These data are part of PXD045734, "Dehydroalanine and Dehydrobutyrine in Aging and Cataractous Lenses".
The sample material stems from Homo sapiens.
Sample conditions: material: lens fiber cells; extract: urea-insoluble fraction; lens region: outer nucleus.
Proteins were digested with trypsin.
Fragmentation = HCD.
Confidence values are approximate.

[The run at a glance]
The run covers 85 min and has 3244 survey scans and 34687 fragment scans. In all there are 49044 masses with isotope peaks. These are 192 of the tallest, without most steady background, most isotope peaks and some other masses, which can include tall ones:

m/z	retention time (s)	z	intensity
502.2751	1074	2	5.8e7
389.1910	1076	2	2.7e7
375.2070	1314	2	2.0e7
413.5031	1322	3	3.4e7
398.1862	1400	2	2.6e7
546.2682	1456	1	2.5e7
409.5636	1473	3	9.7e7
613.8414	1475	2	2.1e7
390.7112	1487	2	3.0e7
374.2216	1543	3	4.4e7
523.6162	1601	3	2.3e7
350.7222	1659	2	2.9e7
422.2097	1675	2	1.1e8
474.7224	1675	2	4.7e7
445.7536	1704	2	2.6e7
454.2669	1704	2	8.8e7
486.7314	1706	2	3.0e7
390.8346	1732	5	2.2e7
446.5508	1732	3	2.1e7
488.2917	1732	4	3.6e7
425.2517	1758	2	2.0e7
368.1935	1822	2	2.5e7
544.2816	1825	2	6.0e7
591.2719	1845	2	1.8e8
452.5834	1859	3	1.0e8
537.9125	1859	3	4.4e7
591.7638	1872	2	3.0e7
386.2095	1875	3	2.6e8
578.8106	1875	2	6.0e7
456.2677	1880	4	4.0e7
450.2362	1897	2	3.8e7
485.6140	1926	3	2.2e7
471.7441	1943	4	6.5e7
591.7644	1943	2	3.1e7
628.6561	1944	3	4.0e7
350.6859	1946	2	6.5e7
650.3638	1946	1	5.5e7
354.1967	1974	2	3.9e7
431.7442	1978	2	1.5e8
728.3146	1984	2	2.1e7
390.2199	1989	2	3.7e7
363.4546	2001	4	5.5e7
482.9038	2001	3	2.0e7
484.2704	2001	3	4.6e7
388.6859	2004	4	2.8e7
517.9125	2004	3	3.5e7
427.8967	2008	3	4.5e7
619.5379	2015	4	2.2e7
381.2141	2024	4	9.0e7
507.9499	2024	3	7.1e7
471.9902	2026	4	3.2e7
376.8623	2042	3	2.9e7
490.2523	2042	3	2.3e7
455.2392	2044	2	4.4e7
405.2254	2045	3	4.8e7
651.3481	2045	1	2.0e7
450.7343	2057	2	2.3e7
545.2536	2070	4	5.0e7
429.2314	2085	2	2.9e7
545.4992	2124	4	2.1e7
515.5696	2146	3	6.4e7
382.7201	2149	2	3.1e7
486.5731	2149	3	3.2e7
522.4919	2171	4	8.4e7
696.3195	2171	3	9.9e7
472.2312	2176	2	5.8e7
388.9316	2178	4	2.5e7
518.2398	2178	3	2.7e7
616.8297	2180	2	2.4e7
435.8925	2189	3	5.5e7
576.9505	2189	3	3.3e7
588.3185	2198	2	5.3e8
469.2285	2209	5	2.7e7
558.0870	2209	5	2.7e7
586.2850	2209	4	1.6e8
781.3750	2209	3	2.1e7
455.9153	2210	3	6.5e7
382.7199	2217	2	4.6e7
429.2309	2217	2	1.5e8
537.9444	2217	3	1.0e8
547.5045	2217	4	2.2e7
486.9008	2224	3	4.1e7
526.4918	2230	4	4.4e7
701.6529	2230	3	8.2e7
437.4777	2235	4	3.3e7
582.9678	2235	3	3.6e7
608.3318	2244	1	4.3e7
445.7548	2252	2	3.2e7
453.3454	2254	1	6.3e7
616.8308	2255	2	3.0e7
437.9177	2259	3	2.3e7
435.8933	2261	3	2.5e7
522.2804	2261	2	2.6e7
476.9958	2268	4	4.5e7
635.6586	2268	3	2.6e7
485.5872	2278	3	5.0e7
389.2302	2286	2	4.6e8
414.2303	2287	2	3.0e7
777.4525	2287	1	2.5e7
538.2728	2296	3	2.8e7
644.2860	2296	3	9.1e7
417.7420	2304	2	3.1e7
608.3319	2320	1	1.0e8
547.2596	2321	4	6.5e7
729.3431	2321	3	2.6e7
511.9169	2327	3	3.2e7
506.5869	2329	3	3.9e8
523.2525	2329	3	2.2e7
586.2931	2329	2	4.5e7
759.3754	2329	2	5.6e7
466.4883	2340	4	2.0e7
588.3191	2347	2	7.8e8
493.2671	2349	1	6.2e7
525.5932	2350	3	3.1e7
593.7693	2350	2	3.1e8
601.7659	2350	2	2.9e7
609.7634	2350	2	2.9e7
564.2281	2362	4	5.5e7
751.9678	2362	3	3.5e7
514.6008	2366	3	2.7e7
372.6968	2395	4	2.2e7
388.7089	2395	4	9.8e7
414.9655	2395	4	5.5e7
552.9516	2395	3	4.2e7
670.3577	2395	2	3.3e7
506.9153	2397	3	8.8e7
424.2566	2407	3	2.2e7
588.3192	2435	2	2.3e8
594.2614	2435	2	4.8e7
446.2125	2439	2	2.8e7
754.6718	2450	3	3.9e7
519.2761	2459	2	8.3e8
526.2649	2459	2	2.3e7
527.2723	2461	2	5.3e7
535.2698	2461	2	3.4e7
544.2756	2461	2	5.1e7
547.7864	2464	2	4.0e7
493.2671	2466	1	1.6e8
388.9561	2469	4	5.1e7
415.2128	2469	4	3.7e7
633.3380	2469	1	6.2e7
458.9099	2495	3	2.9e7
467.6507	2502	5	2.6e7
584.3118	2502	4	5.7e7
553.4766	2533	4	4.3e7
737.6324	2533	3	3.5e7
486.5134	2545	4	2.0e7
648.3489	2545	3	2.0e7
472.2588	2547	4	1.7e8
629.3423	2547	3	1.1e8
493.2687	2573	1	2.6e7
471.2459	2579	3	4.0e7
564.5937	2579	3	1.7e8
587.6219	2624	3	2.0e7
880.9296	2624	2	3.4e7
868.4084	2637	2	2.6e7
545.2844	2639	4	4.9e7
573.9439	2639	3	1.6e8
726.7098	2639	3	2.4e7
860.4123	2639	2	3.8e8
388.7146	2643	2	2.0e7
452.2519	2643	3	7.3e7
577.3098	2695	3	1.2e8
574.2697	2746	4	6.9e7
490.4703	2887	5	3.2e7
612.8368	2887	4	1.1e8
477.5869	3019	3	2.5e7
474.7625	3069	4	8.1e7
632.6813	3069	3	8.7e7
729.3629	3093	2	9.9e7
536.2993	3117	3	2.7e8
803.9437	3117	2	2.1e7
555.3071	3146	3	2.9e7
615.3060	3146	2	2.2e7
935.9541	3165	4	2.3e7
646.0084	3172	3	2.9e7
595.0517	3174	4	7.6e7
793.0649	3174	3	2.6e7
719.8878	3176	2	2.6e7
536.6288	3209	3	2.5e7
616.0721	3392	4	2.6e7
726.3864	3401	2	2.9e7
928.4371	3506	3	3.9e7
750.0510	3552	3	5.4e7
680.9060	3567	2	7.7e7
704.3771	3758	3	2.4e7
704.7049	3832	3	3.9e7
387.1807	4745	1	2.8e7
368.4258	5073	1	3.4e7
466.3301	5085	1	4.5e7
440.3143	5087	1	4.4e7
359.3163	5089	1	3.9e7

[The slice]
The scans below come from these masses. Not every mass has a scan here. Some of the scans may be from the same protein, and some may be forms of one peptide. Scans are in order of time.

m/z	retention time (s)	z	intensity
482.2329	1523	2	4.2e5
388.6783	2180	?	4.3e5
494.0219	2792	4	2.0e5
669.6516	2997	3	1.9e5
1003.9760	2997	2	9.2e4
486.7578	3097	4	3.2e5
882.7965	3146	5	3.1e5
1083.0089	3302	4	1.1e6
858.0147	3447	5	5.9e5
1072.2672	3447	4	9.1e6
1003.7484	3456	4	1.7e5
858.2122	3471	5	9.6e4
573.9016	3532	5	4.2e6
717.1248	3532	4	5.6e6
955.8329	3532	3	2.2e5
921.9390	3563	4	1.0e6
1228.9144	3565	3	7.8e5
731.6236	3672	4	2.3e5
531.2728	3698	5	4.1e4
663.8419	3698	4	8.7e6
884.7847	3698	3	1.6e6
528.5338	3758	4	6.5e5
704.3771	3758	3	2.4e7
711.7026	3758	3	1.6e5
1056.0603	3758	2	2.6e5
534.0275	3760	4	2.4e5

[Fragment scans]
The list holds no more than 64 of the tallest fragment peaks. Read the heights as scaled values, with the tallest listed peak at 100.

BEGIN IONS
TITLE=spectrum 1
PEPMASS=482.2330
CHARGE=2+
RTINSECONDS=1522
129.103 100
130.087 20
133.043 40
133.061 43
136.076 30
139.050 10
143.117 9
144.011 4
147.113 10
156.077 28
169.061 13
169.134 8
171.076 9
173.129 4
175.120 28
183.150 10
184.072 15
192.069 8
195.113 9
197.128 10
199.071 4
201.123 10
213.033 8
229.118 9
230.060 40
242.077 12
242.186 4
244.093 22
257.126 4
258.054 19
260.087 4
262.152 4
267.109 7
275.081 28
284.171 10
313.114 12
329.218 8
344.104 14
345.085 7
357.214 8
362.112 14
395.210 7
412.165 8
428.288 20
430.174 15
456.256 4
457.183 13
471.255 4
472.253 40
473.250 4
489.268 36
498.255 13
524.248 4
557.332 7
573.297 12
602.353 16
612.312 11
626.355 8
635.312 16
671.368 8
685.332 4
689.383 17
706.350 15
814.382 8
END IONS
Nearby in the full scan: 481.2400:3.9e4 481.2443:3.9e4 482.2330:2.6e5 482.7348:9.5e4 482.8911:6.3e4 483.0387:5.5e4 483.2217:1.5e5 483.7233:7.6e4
Interpretation: C[Carbamidomethyl]NSIKVEGG (firm, 99%)
Ions assigned: y2+ = 133.061 | y5+ = 489.268 | y6+ = 602.353 | y7+ = 689.383 | b2+ = 275.081 | b3+ = 362.112 | y3-H2O+ = 244.093 | y5-H2O+ = 471.255 | y7-H2O+ = 671.368 | b2-NH3+ = 258.054 | b3-H2O+ = 344.104 | b3-NH3+ = 345.085 | b4-H2O+ = 457.183 | b6-NH3+ = 685.332 | b7-NH3+ = 814.382 | a1+ = 133.043 | SIK internal = 329.218 | KVE internal = 357.214 | SIKV internal = 428.288

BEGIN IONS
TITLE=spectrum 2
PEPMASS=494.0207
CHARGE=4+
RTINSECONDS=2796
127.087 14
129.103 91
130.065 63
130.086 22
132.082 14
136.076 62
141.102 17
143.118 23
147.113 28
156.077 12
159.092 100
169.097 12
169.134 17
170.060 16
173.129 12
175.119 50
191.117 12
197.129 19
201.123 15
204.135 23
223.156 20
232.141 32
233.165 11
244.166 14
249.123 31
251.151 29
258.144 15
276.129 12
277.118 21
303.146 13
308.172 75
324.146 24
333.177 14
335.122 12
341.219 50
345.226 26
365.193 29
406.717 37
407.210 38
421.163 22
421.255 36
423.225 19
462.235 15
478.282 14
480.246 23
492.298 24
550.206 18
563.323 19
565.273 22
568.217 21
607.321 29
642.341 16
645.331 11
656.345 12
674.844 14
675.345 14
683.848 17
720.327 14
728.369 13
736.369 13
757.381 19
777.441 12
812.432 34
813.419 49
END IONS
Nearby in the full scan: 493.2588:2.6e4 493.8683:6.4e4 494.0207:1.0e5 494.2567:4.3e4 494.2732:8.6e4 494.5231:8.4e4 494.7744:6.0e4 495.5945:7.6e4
Interpretation: AVHLPSGGQYK[Carboxymethyl]IQIFEK (speculative, 35%)
Ions assigned: y1+ = 147.113 | y3+ = 423.225 | y6+ = 777.441 | y10++ = 656.345 | y12++ = 728.369 | b3+ = 308.172 | b4+ = 421.255 | y1-H2O+ = 129.103 | y1-NH3+ = 130.086 | y2-H2O+ = 258.144 | a2+ = 143.118 | imm(Y) = 136.076

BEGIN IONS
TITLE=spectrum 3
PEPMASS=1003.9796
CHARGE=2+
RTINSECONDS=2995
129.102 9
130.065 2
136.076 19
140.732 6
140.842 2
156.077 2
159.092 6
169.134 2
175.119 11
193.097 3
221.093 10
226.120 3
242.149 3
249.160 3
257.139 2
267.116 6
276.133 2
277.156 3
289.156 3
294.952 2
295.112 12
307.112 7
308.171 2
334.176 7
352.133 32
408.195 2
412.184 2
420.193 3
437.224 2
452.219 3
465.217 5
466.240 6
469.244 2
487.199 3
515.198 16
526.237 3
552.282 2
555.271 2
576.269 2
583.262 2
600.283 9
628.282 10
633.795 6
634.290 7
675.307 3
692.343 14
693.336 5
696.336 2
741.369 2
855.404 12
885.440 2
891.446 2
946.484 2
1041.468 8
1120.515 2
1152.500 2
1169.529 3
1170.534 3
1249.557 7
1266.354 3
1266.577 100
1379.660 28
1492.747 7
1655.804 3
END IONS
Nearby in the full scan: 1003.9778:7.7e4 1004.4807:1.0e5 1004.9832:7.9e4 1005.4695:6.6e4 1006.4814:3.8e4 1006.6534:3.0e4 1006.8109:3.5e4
Interpretation: GYMYILPQGEYPEYQR (firm, 99%)
Ions assigned: y1+ = 175.119 | y3+ = 466.240 | y5+ = 692.343 | y6+ = 855.404 | y8+ = 1041.468 | y9+ = 1169.529 | y10+ = 1266.577 | y10++ = 633.795 | y11+ = 1379.660 | y12+ = 1492.747 | y13+ = 1655.804 | b2+ = 221.093 | b3+ = 352.133 | b4+ = 515.198 | b5+ = 628.282 | b6+ = 741.369 | y5-NH3+ = 675.307 | y9-NH3+ = 1152.500 | y9-H2O++ = 576.269 | y10-NH3+ = 1249.557 | a2+ = 193.097 | a4+ = 487.199 | a5+ = 600.283 | PQ internal = 226.120 | YI-CO internal = 249.160 | YM-CO internal = 267.116 | YI internal = 277.156 | YM internal = 295.112 | MYI internal = 408.195 | PQGE internal = 412.184 | imm(Y) = 136.076 | y9+ 13C = 1170.534

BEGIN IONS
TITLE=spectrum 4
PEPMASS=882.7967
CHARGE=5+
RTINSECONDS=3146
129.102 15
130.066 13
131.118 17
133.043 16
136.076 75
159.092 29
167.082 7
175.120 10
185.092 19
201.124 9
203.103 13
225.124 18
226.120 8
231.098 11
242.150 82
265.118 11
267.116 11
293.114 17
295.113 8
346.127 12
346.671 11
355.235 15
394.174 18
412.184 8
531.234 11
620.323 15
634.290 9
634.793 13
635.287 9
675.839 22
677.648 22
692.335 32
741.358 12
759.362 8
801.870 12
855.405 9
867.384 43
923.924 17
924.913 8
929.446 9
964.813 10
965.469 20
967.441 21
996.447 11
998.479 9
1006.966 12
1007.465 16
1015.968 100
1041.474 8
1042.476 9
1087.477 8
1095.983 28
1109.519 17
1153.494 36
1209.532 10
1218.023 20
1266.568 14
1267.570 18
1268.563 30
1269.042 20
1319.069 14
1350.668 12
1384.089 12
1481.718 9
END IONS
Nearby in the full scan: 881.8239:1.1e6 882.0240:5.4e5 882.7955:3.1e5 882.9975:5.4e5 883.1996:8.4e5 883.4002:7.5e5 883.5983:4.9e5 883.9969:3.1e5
Interpretation: IQIFEKGDFSGQMYETTEDC[Carbamidomethyl]PSIMEQ[Deamidated]FHMREIHSC[Carbamidomethyl]K (fair, 80%)
Ions assigned: y3+ = 394.174 | y4+ = 531.234 | y12++ = 801.870 | y13++ = 867.384 | y14++ = 923.924 | y15++ = 967.441 | y16++ = 1015.968 | y16+++ = 677.648 | y17++ = 1095.983 | y18++ = 1153.494 | y19++ = 1218.023 | y21++ = 1319.069 | b2+ = 242.150 | b3+ = 355.235 | b12+ = 1350.668 | b12++ = 675.839 | b13+ = 1481.718 | b13++ = 741.358 | y1-H2O+ = 129.102 | y16-H2O++ = 1006.966 | y16-NH3++ = 1007.465 | y17-NH3++ = 1087.477 | b2-NH3+ = 225.124 | PS-H2O internal = 167.082 | PS internal = 185.092 | SI internal = 201.124 | TT internal = 203.103 | ET internal = 231.098 | YE-CO internal = 265.118 | MY-CO internal = 267.116 | YE internal = 293.114 | MY internal = 295.113 | TED internal = 346.127 | imm(C(cam)) = 133.043 | imm(Y) = 136.076

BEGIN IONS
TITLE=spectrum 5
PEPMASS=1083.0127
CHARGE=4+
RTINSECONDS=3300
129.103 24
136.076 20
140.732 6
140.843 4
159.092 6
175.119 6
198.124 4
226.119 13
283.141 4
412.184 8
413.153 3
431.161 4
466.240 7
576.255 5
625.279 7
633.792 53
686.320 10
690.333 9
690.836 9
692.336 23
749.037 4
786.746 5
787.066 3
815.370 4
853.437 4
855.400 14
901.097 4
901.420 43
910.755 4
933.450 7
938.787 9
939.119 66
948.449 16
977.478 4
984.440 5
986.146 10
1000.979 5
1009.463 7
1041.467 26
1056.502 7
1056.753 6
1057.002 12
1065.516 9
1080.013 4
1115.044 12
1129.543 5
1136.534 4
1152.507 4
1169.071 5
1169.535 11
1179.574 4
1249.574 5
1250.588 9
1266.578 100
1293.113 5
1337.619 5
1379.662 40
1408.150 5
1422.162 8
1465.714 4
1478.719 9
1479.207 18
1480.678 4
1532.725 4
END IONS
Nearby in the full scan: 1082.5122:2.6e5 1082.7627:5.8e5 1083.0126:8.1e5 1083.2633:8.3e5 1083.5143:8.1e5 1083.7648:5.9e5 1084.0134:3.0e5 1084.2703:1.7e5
Interpretation: no reliable match

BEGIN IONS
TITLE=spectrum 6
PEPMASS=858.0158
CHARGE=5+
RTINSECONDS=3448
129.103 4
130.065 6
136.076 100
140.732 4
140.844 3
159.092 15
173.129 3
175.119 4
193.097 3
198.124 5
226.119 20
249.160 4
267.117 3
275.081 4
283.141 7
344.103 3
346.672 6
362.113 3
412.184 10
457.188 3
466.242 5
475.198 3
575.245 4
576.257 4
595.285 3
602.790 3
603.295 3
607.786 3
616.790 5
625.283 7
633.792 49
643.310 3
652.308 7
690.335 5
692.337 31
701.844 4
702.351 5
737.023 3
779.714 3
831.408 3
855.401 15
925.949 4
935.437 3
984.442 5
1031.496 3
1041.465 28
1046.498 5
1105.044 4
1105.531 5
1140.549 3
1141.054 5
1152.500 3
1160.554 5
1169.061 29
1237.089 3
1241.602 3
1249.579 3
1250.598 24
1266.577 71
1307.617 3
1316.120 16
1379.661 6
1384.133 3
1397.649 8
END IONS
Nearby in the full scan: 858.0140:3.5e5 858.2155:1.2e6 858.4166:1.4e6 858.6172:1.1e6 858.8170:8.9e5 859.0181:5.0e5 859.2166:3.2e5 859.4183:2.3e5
Against scan 3, this peptide measures about 2279.10 Da heavier. The peaks in common include that scan's y1+, y3+, y5+, y6+, y8+, y10+, y10++ and y11+.
Interpretation: C[Carbamidomethyl]NSIKVEGGTWAVYERPNFAGYMYILPQGEYPEYQR (firm, 99%)
Ions assigned: y1+ = 175.119 | y3+ = 466.242 | y4+ = 595.285 | y5+ = 692.337 | y5++ = 346.672 | y6+ = 855.401 | y7+ = 984.442 | y8+ = 1041.465 | y10+ = 1266.577 | y10++ = 633.792 | y11+ = 1379.661 | y11++ = 690.335 | b2+ = 275.081 | b3+ = 362.113 | b4+ = 475.198 | b5+ = 603.295 | b7+ = 831.408 | b10+ = 1046.498 | b11++ = 616.790 | b12++ = 652.308 | b13++ = 701.844 | b16++ = 925.949 | b18++ = 1031.496 | b19+++ = 737.023 | b20++ = 1140.549 | b21++ = 1169.061 | b21+++ = 779.714 | b22++ = 1250.598 | b23++ = 1316.120 | b24++ = 1397.649 | y9-NH3+ = 1152.500 | y9-H2O++ = 576.257 | y10-NH3++ = 625.283 | b3-H2O+ = 344.103 | b4-H2O+ = 457.188 | b11-H2O++ = 607.786 | b12-H2O++ = 643.310 | b21-NH3++ = 1160.554 | PQ-CO internal = 198.124 | PQ internal = 226.119 | PQG internal = 283.141 | PQGE internal = 412.184 | PQGEY internal = 575.245 | imm(Y) = 136.076 | imm(W) = 159.092 | b13++ 13C = 702.351 | b20++ 13C = 1141.054

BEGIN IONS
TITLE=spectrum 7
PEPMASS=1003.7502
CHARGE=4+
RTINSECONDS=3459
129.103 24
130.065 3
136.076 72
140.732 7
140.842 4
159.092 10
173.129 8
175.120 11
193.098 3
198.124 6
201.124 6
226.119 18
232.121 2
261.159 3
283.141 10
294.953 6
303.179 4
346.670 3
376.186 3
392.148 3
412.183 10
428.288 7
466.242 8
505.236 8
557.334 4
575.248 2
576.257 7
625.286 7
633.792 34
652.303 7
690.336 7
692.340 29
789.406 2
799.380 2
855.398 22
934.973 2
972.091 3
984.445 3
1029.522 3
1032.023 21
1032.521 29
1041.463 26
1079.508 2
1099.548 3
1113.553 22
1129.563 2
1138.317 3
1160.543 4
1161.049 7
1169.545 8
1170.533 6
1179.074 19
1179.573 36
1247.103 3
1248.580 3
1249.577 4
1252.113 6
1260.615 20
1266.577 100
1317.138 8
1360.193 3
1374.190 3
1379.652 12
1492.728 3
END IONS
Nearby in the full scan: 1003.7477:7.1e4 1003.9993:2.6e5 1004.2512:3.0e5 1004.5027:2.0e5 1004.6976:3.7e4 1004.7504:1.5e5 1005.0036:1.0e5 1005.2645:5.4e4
Relative to scan 6, the neutral mass is about 274.07 Da lighter. Shared peaks include that scan's y5++, y6+, y7+, y8+, y10+, y10++, y11+ and y11++. Moved by the same mass, divided by the ion's charge: scan 6's b4+ to 201.124 (b2+ here), b7+ to 557.334 (b5+ here), b21++ to 1032.023 (b19++ here), b22++ to 1113.553 (b20++ here), b23++ to 1179.074 (b21++ here).
Interpretation: SIKVEGGTWAVYERPNFAGYMYILPQGEYPEYQR (firm, 99%)
Ions assigned: y1+ = 175.120 | y2+ = 303.179 | y3+ = 466.242 | y5+ = 692.340 | y5++ = 346.670 | y6+ = 855.398 | y7+ = 984.445 | y8+ = 1041.463 | y10+ = 1266.577 | y10++ = 633.792 | y11+ = 1379.652 | y11++ = 690.336 | y12+ = 1492.728 | b2+ = 201.124 | b4+ = 428.288 | b5+ = 557.334 | b19++ = 1032.023 | b20++ = 1113.553 | b21++ = 1179.074 | b22++ = 1260.615 | b23++ = 1317.138 | y9-H2O++ = 576.257 | y10-H2O+ = 1248.580 | y10-NH3++ = 625.286 | y19-H2O++ = 1161.049 | a2+ = 173.129 | PQ-CO internal = 198.124 | PQ internal = 226.119 | PQG internal = 283.141 | PQGE internal = 412.183 | PQGEY internal = 575.248 | imm(Y) = 136.076 | imm(W) = 159.092 | b19++ 13C = 1032.521 | b21++ 13C = 1179.573 | y10-H2O+ 13C = 1249.577

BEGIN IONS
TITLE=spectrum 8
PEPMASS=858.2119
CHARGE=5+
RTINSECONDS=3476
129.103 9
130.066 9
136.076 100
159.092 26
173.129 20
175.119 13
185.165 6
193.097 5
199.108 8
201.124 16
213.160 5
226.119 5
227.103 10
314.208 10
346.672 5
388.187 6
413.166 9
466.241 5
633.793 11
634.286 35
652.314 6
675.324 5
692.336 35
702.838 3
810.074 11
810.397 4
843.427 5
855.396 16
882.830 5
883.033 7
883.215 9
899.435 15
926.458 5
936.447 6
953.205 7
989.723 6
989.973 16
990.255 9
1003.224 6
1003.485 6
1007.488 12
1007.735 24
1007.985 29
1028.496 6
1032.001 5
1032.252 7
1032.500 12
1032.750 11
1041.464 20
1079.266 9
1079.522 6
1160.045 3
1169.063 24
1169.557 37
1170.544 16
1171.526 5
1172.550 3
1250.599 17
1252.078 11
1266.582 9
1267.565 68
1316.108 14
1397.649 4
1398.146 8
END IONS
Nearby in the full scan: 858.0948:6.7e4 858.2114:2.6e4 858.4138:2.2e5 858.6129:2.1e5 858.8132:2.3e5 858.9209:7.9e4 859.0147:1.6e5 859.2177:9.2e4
Against scan 6, this peptide measures about 0.98 Da heavier. Recurring here: that scan's b23++, b24++, y1+, y3+, y5+, y5++, y6+ and y8+. Moved by the same mass, divided by the ion's charge: that scan's y10+ to 1267.565, y10++ to 634.286.
Interpretation: C[Carbamidomethyl]NSIKVEGGTWAVYERPNFAGYMYILPQ[Deamidated]GEYPEYQR (fair, 70%); else C[Carbamidomethyl]NSIKVEGGTWAVYERPNFAGYMYILPQGEYPEYQR via the M+1 peak (speculative, 15%)
The 1 Da shift has two readings: isotope or deamidation.
Ions assigned under the best match: y1+ = 175.119 | y3+ = 466.241 | y5+ = 692.336 | y5++ = 346.672 | y6+ = 855.396 | y8+ = 1041.464 | y10+ = 1267.565 | y10++ = 634.286 | y19++ = 1170.544 | b12++ = 652.314 | b21++ = 1169.063 | b22++ = 1250.599 | b23++ = 1316.108 | b24++ = 1397.649 | b26+++ = 1007.488 | b10-H2O+ = 1028.496 | b21-H2O++ = 1160.045 | SI-CO internal = 173.129 | PQ[Deamidated]-CO internal = 199.108 | SI internal = 201.124 | PQ[Deamidated] internal = 227.103 | PQ[Deamidated]GE internal = 413.166 | imm(Y) = 136.076 | imm(W) = 159.092 | b21++ 13C = 1169.557 | b24++ 13C = 1398.146

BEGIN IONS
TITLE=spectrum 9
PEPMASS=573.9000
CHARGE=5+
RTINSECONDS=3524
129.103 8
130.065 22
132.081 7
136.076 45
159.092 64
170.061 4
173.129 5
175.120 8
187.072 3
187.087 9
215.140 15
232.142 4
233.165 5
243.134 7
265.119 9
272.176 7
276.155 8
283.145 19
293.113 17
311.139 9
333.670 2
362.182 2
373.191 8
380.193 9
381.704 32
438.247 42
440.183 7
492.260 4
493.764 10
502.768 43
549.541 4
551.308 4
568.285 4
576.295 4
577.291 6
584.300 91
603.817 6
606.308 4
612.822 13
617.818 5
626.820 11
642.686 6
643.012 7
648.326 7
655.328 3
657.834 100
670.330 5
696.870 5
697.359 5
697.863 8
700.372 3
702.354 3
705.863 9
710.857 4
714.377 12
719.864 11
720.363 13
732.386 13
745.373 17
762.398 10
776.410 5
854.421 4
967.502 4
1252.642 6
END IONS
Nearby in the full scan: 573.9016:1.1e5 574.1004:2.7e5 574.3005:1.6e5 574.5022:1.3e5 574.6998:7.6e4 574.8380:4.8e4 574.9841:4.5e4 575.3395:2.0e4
Interpretation: EIHSC[Carbamidomethyl]KVLEGVWIFYELPNYRGR (firm, 99%)
Ions assigned: y1+ = 175.120 | y2+ = 232.142 | y4+ = 551.308 | y4++ = 276.155 | y6+ = 762.398 | y6++ = 381.704 | y7++ = 438.247 | y8++ = 502.768 | y9++ = 584.300 | y10++ = 657.834 | y11++ = 714.377 | b2+ = 243.134 | b3+ = 380.193 | b7+ = 854.421 | b8+ = 967.502 | b10++ = 577.291 | b11+ = 1252.642 | b11++ = 626.820 | b12++ = 719.864 | b13++ = 776.410 | y5-NH3+ = 648.326 | y6-NH3+ = 745.373 | y6-NH3++ = 373.191 | y8-H2O++ = 493.764 | y11-NH3++ = 705.863 | b3-H2O+ = 362.182 | b10-H2O++ = 568.285 | b11-H2O++ = 617.818 | b12-H2O++ = 710.857 | a2+ = 215.140 | EG internal = 187.072 | YE-CO internal = 265.119 | FY-CO internal = 283.145 | YE internal = 293.113 | FY internal = 311.139 | FYE internal = 440.183 | imm(Y) = 136.076 | imm(W) = 159.092 | b12++ 13C = 720.363

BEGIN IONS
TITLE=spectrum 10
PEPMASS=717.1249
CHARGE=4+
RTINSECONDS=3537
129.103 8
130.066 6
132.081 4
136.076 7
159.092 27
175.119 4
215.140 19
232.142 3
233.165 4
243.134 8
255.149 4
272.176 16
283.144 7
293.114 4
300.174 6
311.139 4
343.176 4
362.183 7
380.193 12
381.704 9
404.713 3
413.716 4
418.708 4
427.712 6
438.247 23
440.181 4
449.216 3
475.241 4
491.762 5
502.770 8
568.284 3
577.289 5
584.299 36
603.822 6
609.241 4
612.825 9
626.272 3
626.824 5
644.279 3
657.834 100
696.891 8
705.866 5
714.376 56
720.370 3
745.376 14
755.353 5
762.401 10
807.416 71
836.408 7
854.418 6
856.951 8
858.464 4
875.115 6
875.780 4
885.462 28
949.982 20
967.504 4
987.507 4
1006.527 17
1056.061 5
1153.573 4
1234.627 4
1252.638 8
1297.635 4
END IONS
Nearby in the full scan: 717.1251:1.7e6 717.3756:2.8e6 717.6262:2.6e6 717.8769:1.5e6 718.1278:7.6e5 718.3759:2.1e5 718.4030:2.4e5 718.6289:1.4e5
The same neutral mass as scan 9, in a different charge state and at about the same time. Shared peaks include that scan's y2+, y6+, y6++, y7++, y8++, y9++, y10++ and y11++.
Interpretation: EIHSC[Carbamidomethyl]KVLEGVWIFYELPNYRGR (firm, 99%)
Ions assigned: y1+ = 175.119 | y2+ = 232.142 | y6+ = 762.401 | y6++ = 381.704 | y7++ = 438.247 | y8++ = 502.770 | y9++ = 584.299 | y10++ = 657.834 | y11++ = 714.376 | y12++ = 807.416 | y13++ = 856.951 | y14++ = 885.462 | y15++ = 949.982 | y16++ = 1006.527 | y17++ = 1056.061 | y21+++ = 875.115 | b2+ = 243.134 | b3+ = 380.193 | b6+ = 755.353 | b7+ = 854.418 | b7++ = 427.712 | b8+ = 967.504 | b10+ = 1153.573 | b10++ = 577.289 | b11+ = 1252.638 | b11++ = 626.824 | y6-NH3+ = 745.376 | y7-NH3+ = 858.464 | y8-NH3+ = 987.507 | y10-NH3+ = 1297.635 | y11-NH3++ = 705.866 | b3-H2O+ = 362.183 | b4-H2O+ = 449.216 | b5-H2O+ = 609.241 | b7-H2O+ = 836.408 | b7-H2O++ = 418.708 | b10-H2O++ = 568.284 | b11-H2O+ = 1234.627 | a2+ = 215.140 | FY-CO internal = 283.144 | YE internal = 293.114 | FY internal = 311.139 | GVW internal = 343.176 | FYE internal = 440.181 | imm(Y) = 136.076 | imm(W) = 159.092

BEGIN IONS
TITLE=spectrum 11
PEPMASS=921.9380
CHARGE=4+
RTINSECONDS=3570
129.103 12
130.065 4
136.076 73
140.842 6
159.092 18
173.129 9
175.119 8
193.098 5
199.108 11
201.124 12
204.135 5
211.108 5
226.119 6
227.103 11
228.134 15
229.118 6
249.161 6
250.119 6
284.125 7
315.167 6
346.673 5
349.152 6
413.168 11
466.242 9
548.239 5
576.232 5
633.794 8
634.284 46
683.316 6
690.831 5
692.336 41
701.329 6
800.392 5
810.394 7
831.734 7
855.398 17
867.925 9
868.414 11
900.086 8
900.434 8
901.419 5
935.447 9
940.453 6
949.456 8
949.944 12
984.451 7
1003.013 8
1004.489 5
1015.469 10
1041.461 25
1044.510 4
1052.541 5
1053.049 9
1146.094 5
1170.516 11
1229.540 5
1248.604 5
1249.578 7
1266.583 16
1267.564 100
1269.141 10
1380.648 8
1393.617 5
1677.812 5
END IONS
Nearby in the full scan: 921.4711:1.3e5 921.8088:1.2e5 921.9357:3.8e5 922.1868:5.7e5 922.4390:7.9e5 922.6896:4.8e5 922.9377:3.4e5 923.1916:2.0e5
Against scan 7, this peptide measures about 327.25 Da lighter. The peaks in common include that scan's y1+, y3+, y5+, y5++, y6+, y7+ and y8+.
Interpretation: VEGGTWAVYERPNFAGYMYILPQ[Deamidated]GEYPEYQR (firm, 98%)
Ions assigned: y1+ = 175.119 | y3+ = 466.242 | y5+ = 692.336 | y5++ = 346.673 | y6+ = 855.398 | y7+ = 984.451 | y8+ = 1041.461 | y9+ = 1170.516 | y10+ = 1267.564 | y10++ = 634.284 | y11+ = 1380.648 | y11++ = 690.831 | b2+ = 229.118 | b7+ = 701.329 | b8+ = 800.392 | b11+ = 1248.604 | b15+ = 1677.812 | b16++ = 867.925 | b17++ = 949.456 | b2-H2O+ = 211.108 | b7-H2O+ = 683.316 | b17-H2O++ = 940.453 | b22-NH3++ = 1249.578 | a2+ = 201.124 | PQ[Deamidated]-CO internal = 199.108 | PQ[Deamidated] internal = 227.103 | PQ[Deamidated]G internal = 284.125 | PQ[Deamidated]GE internal = 413.168 | PQ[Deamidated]GEY internal = 576.232 | imm(Y) = 136.076 | imm(W) = 159.092

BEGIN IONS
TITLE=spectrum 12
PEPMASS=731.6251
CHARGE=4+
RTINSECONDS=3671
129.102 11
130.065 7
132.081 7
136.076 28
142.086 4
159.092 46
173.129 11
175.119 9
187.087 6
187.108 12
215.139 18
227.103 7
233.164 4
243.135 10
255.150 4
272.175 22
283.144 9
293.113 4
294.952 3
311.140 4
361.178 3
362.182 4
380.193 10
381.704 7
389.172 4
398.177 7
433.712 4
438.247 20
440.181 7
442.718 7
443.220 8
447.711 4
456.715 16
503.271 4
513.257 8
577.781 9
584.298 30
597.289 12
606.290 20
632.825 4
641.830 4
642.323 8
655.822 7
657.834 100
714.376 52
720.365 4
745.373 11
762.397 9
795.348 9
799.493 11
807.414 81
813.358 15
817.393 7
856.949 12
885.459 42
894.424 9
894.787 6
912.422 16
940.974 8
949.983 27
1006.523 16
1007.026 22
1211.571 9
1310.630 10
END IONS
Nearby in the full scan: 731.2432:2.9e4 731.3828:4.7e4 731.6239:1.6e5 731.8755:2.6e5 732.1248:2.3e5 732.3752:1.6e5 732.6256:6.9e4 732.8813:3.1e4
Compared with scan 10, this peptide measures about 58.00 Da heavier. The peaks in common include scan 10's y9++, y10++, y11++, y12++, y13++, y14++, y15++ and y16++. Shifted by that mass, divided by the ion's charge: scan 10's b6+ to 813.358, b7+ to 912.422, b7++ to 456.715, b10+ to 1211.571, b10++ to 606.290.
Interpretation: EIHSC[Carbamidomethyl]K[Carboxymethyl]VLEGVWIFYELPNYRGR (fair, 75%)
Ions assigned: y1+ = 175.119 | y6+ = 762.397 | y6++ = 381.704 | y7++ = 438.247 | y9++ = 584.298 | y10++ = 657.834 | y11++ = 714.376 | y12++ = 807.414 | y13++ = 856.949 | y14++ = 885.459 | y15++ = 949.983 | y16++ = 1006.523 | b2+ = 243.135 | b3+ = 380.193 | b6+ = 813.358 | b7+ = 912.422 | b7++ = 456.715 | b8++ = 513.257 | b9++ = 577.781 | b10+ = 1211.571 | b10++ = 606.290 | b11+ = 1310.630 | b11++ = 655.822 | y6-NH3+ = 745.373 | y15-H2O++ = 940.974 | b3-H2O+ = 362.182 | b6-H2O+ = 795.348 | b6-H2O++ = 398.177 | b7-H2O++ = 447.711 | b10-H2O++ = 597.289 | a2+ = 215.139 | FY-CO internal = 283.144 | YE internal = 293.113 | FY internal = 311.140 | FYE internal = 440.181 | imm(Y) = 136.076 | imm(W) = 159.092 | y16++ 13C = 1007.026

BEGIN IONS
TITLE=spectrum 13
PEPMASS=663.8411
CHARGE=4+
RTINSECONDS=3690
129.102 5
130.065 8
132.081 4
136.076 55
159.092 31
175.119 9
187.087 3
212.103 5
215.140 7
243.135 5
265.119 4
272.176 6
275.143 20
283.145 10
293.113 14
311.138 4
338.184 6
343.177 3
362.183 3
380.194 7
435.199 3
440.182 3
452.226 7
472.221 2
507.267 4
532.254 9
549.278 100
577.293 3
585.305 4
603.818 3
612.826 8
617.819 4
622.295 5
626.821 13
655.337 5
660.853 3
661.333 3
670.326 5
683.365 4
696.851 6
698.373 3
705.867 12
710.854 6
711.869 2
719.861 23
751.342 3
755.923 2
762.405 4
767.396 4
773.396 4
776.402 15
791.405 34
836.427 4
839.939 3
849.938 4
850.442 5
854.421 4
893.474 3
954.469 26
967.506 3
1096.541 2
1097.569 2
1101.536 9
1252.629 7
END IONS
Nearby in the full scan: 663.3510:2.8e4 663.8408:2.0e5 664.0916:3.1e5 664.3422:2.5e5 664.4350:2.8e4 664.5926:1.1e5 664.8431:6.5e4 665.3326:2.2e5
Against scan 9, this peptide measures about 213.13 Da lighter. Recurring here: that scan's b7+, b8+, b10++, b11+, b11++, b12++, b13++ and y1+. Shifted by that mass, divided by the ion's charge: scan 9's y4+ to 338.184 (y2+ here), y6+ to 549.278 (y4+ here), y6++ to 275.143 (y4++ here).
Interpretation: EIHSC[Carbamidomethyl]KVLEGVWIFYELPNYR (firm, 99%)
Ions assigned: y1+ = 175.119 | y2+ = 338.184 | y3+ = 452.226 | y4+ = 549.278 | y4++ = 275.143 | y6+ = 791.405 | y7+ = 954.469 | y8+ = 1101.536 | b2+ = 243.135 | b3+ = 380.194 | b7+ = 854.421 | b8+ = 967.506 | b9+ = 1096.541 | b10++ = 577.293 | b11+ = 1252.629 | b11++ = 626.821 | b12++ = 719.861 | b13++ = 776.402 | b14++ = 849.938 | y3-NH3+ = 435.199 | y4-NH3+ = 532.254 | y6-H2O+ = 773.396 | b3-H2O+ = 362.183 | b11-H2O++ = 617.819 | b12-H2O++ = 710.854 | b13-H2O++ = 767.396 | a2+ = 215.140 | PN internal = 212.103 | YE-CO internal = 265.119 | FY-CO internal = 283.145 | YE internal = 293.113 | FY internal = 311.138 | GVW internal = 343.177 | FYE internal = 440.182 | EGVW internal = 472.221 | imm(Y) = 136.076 | imm(W) = 159.092 | b14++ 13C = 850.442

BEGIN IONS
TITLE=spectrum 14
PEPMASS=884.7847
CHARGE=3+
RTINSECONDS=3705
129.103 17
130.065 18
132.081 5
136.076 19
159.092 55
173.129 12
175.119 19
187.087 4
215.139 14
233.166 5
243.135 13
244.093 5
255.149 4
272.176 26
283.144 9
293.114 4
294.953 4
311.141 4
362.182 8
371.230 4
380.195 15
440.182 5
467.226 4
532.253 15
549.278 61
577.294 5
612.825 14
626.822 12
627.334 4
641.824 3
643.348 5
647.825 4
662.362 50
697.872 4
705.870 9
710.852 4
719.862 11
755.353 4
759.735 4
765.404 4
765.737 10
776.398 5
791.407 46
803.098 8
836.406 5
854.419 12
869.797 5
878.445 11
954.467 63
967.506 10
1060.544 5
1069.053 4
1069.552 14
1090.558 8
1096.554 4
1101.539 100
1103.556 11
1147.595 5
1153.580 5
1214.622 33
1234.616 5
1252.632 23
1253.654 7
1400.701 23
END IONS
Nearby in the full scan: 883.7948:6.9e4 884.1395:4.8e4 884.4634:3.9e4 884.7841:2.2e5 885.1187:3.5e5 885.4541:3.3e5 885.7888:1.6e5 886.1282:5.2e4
Same neutral mass as scan 13, in a different charge state and at about the same time. The peaks in common include scan 13's b11++, b12++, b13++, y1+, y4+, y6+, y7+ and y8+.
Interpretation: EIHSC[Carbamidomethyl]KVLEGVWIFYELPNYR (firm, 99%)
Ions assigned: y1+ = 175.119 | y4+ = 549.278 | y5+ = 662.362 | y6+ = 791.407 | y7+ = 954.467 | y8+ = 1101.539 | y9+ = 1214.622 | y10+ = 1400.701 | b2+ = 243.135 | b3+ = 380.195 | b4+ = 467.226 | b6+ = 755.353 | b7+ = 854.419 | b8+ = 967.506 | b9+ = 1096.554 | b10+ = 1153.580 | b10++ = 577.294 | b11+ = 1252.632 | b11++ = 626.822 | b12++ = 719.862 | b13++ = 776.398 | y4-NH3+ = 532.253 | b3-H2O+ = 362.182 | b7-H2O+ = 836.406 | b11-H2O+ = 1234.616 | b12-H2O++ = 710.852 | a2+ = 215.139 | FY-CO internal = 283.144 | YE internal = 293.114 | FY internal = 311.141 | FYE internal = 440.182 | imm(Y) = 136.076 | imm(W) = 159.092

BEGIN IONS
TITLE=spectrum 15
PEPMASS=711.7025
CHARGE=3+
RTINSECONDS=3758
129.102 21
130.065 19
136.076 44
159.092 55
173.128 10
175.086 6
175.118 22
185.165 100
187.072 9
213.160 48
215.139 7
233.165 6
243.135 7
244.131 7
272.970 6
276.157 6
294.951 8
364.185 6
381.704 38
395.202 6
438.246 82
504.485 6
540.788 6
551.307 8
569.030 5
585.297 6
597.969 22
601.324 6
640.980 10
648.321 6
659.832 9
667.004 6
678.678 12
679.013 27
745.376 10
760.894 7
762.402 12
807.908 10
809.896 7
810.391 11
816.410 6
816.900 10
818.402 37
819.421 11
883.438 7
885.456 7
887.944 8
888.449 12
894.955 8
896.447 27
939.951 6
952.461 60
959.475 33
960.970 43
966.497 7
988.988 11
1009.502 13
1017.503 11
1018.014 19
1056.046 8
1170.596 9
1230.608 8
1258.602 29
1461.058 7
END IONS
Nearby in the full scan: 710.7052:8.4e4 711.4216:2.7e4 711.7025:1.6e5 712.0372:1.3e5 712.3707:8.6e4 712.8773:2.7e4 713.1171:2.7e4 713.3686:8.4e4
Relative to scan 9, the neutral mass is about 732.38 Da lighter. The peaks in common include scan 9's y1+, y4+, y4++, y6+, y6++ and y7++.
Interpretation: VLEGVWIFYELPNYRGR with a sodium ion in place of a proton (+21.982 Da) (unlocalised) (good, 90%)
Ions assigned: y1+ = 175.118 | y4+ = 551.307 | y4++ = 276.157 | y6+ = 762.402 | y6++ = 381.704 | y7++ = 438.246 | y14++ = 885.456 | y15++ = 960.970 | y15+++ = 640.980 | y16++ = 1017.503 | y16+++ = 678.678 | b2+ = 213.160 | b3+ = 364.185 | b7+ = 819.421 | b8+ = 966.497 | b10+ = 1258.602 | y5-NH3+ = 648.321 | y6-NH3+ = 745.376 | y15-NH3++ = 952.461 | a2+ = 185.165 | a10+ = 1230.608 | EL-CO internal = 215.139 | EL internal = 243.135 | imm(Y) = 136.076 | imm(W) = 159.092 | y16+++ 13C = 679.013

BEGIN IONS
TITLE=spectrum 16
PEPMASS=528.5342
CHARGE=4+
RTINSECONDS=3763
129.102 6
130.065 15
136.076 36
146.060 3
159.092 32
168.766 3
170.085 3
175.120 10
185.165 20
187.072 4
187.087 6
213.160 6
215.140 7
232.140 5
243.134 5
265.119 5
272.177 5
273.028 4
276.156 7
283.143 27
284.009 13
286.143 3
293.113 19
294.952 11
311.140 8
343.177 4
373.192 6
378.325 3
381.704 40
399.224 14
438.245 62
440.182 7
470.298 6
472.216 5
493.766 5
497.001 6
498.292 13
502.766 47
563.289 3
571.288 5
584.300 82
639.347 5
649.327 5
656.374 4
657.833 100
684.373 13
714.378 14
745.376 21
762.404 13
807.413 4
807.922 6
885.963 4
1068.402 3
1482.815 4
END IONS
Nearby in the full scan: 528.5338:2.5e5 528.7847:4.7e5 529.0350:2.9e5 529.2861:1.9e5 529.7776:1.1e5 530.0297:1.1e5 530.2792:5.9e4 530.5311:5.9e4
Against scan 15, this peptide measures about 21.98 Da lighter. Recurring here: scan 15's b2+, y1+, y4++, y6+, y6++ and y7++.
Interpretation: VLEGVWIFYELPNYRGR (firm, 99%)
Ions assigned: y1+ = 175.120 | y2+ = 232.140 | y4++ = 276.156 | y6+ = 762.404 | y6++ = 381.704 | y7++ = 438.245 | y8++ = 502.766 | y9++ = 584.300 | y10++ = 657.833 | y11++ = 714.378 | y12++ = 807.413 | b2+ = 213.160 | b4+ = 399.224 | b5+ = 498.292 | b6+ = 684.373 | y6-NH3+ = 745.376 | y6-NH3++ = 373.192 | y8-H2O++ = 493.766 | a2+ = 185.165 | a5+ = 470.298 | a6+ = 656.374 | EG internal = 187.072 | LE-CO internal = 215.140 | LE internal = 243.134 | YE-CO internal = 265.119 | FY-CO internal = 283.143 | YE internal = 293.113 | FY internal = 311.140 | GVW internal = 343.177 | FYE internal = 440.182 | EGVW internal = 472.216 | imm(Y) = 136.076 | imm(W) = 159.092

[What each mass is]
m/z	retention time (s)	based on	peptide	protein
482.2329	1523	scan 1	C[Carbamidomethyl]NSIKVEGG	CRYGS
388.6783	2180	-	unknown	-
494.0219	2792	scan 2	AVHLPSGGQYK[Carboxymethyl]IQIFEK (only a guess)	CRYGS, if the peptide is right
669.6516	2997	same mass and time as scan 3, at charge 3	GYMYILPQGEYPEYQR	CRYGS
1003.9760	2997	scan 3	GYMYILPQGEYPEYQR	CRYGS
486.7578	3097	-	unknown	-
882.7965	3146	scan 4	IQIFEKGDFSGQMYETTEDC[Carbamidomethyl]PSIMEQ[Deamidated]FHMREIHSC[Carbamidomethyl]K (uncertain)	CRYGS, if the peptide is right
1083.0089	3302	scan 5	unknown	-
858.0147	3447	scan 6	C[Carbamidomethyl]NSIKVEGGTWAVYERPNFAGYMYILPQGEYPEYQR	CRYGS
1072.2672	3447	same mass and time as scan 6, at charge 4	C[Carbamidomethyl]NSIKVEGGTWAVYERPNFAGYMYILPQGEYPEYQR	CRYGS
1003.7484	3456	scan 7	SIKVEGGTWAVYERPNFAGYMYILPQGEYPEYQR	CRYGS
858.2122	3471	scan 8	C[Carbamidomethyl]NSIKVEGGTWAVYERPNFAGYMYILPQ[Deamidated]GEYPEYQR (uncertain)	CRYGS
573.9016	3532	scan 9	EIHSC[Carbamidomethyl]KVLEGVWIFYELPNYRGR	CRYGS
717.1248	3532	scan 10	EIHSC[Carbamidomethyl]KVLEGVWIFYELPNYRGR	CRYGS
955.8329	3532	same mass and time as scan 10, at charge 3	EIHSC[Carbamidomethyl]KVLEGVWIFYELPNYRGR	CRYGS
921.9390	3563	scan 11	VEGGTWAVYERPNFAGYMYILPQ[Deamidated]GEYPEYQR	CRYGS
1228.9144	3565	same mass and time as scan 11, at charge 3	VEGGTWAVYERPNFAGYMYILPQ[Deamidated]GEYPEYQR	CRYGS
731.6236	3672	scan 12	EIHSC[Carbamidomethyl]K[Carboxymethyl]VLEGVWIFYELPNYRGR (uncertain)	CRYGS, if the peptide is right
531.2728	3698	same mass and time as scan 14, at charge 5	EIHSC[Carbamidomethyl]KVLEGVWIFYELPNYR	CRYGS
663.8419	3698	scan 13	EIHSC[Carbamidomethyl]KVLEGVWIFYELPNYR	CRYGS
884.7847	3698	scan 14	EIHSC[Carbamidomethyl]KVLEGVWIFYELPNYR	CRYGS
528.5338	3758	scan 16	VLEGVWIFYELPNYRGR	CRYGS
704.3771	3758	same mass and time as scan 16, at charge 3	VLEGVWIFYELPNYRGR	CRYGS
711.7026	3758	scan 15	VLEGVWIFYELPNYRGR + a sodium ion in place of a proton (+21.982 Da) (site open)	CRYGS
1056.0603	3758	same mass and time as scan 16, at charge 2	VLEGVWIFYELPNYRGR	CRYGS
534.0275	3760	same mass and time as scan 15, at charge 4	VLEGVWIFYELPNYRGR with a sodium ion in place of a proton (+21.982 Da); the site is not settled	CRYGS

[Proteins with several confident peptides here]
- Scans 1, 3, 6, 7, 8, 9, 10, 11, 13, 14, 15 and 16: 8 peptides of Gamma-crystallin S (CRYGS, P22914). These scans cover residues 37-72 and 126-148 of its 178 residues. Scans 2, 4 and 12 may belong here too.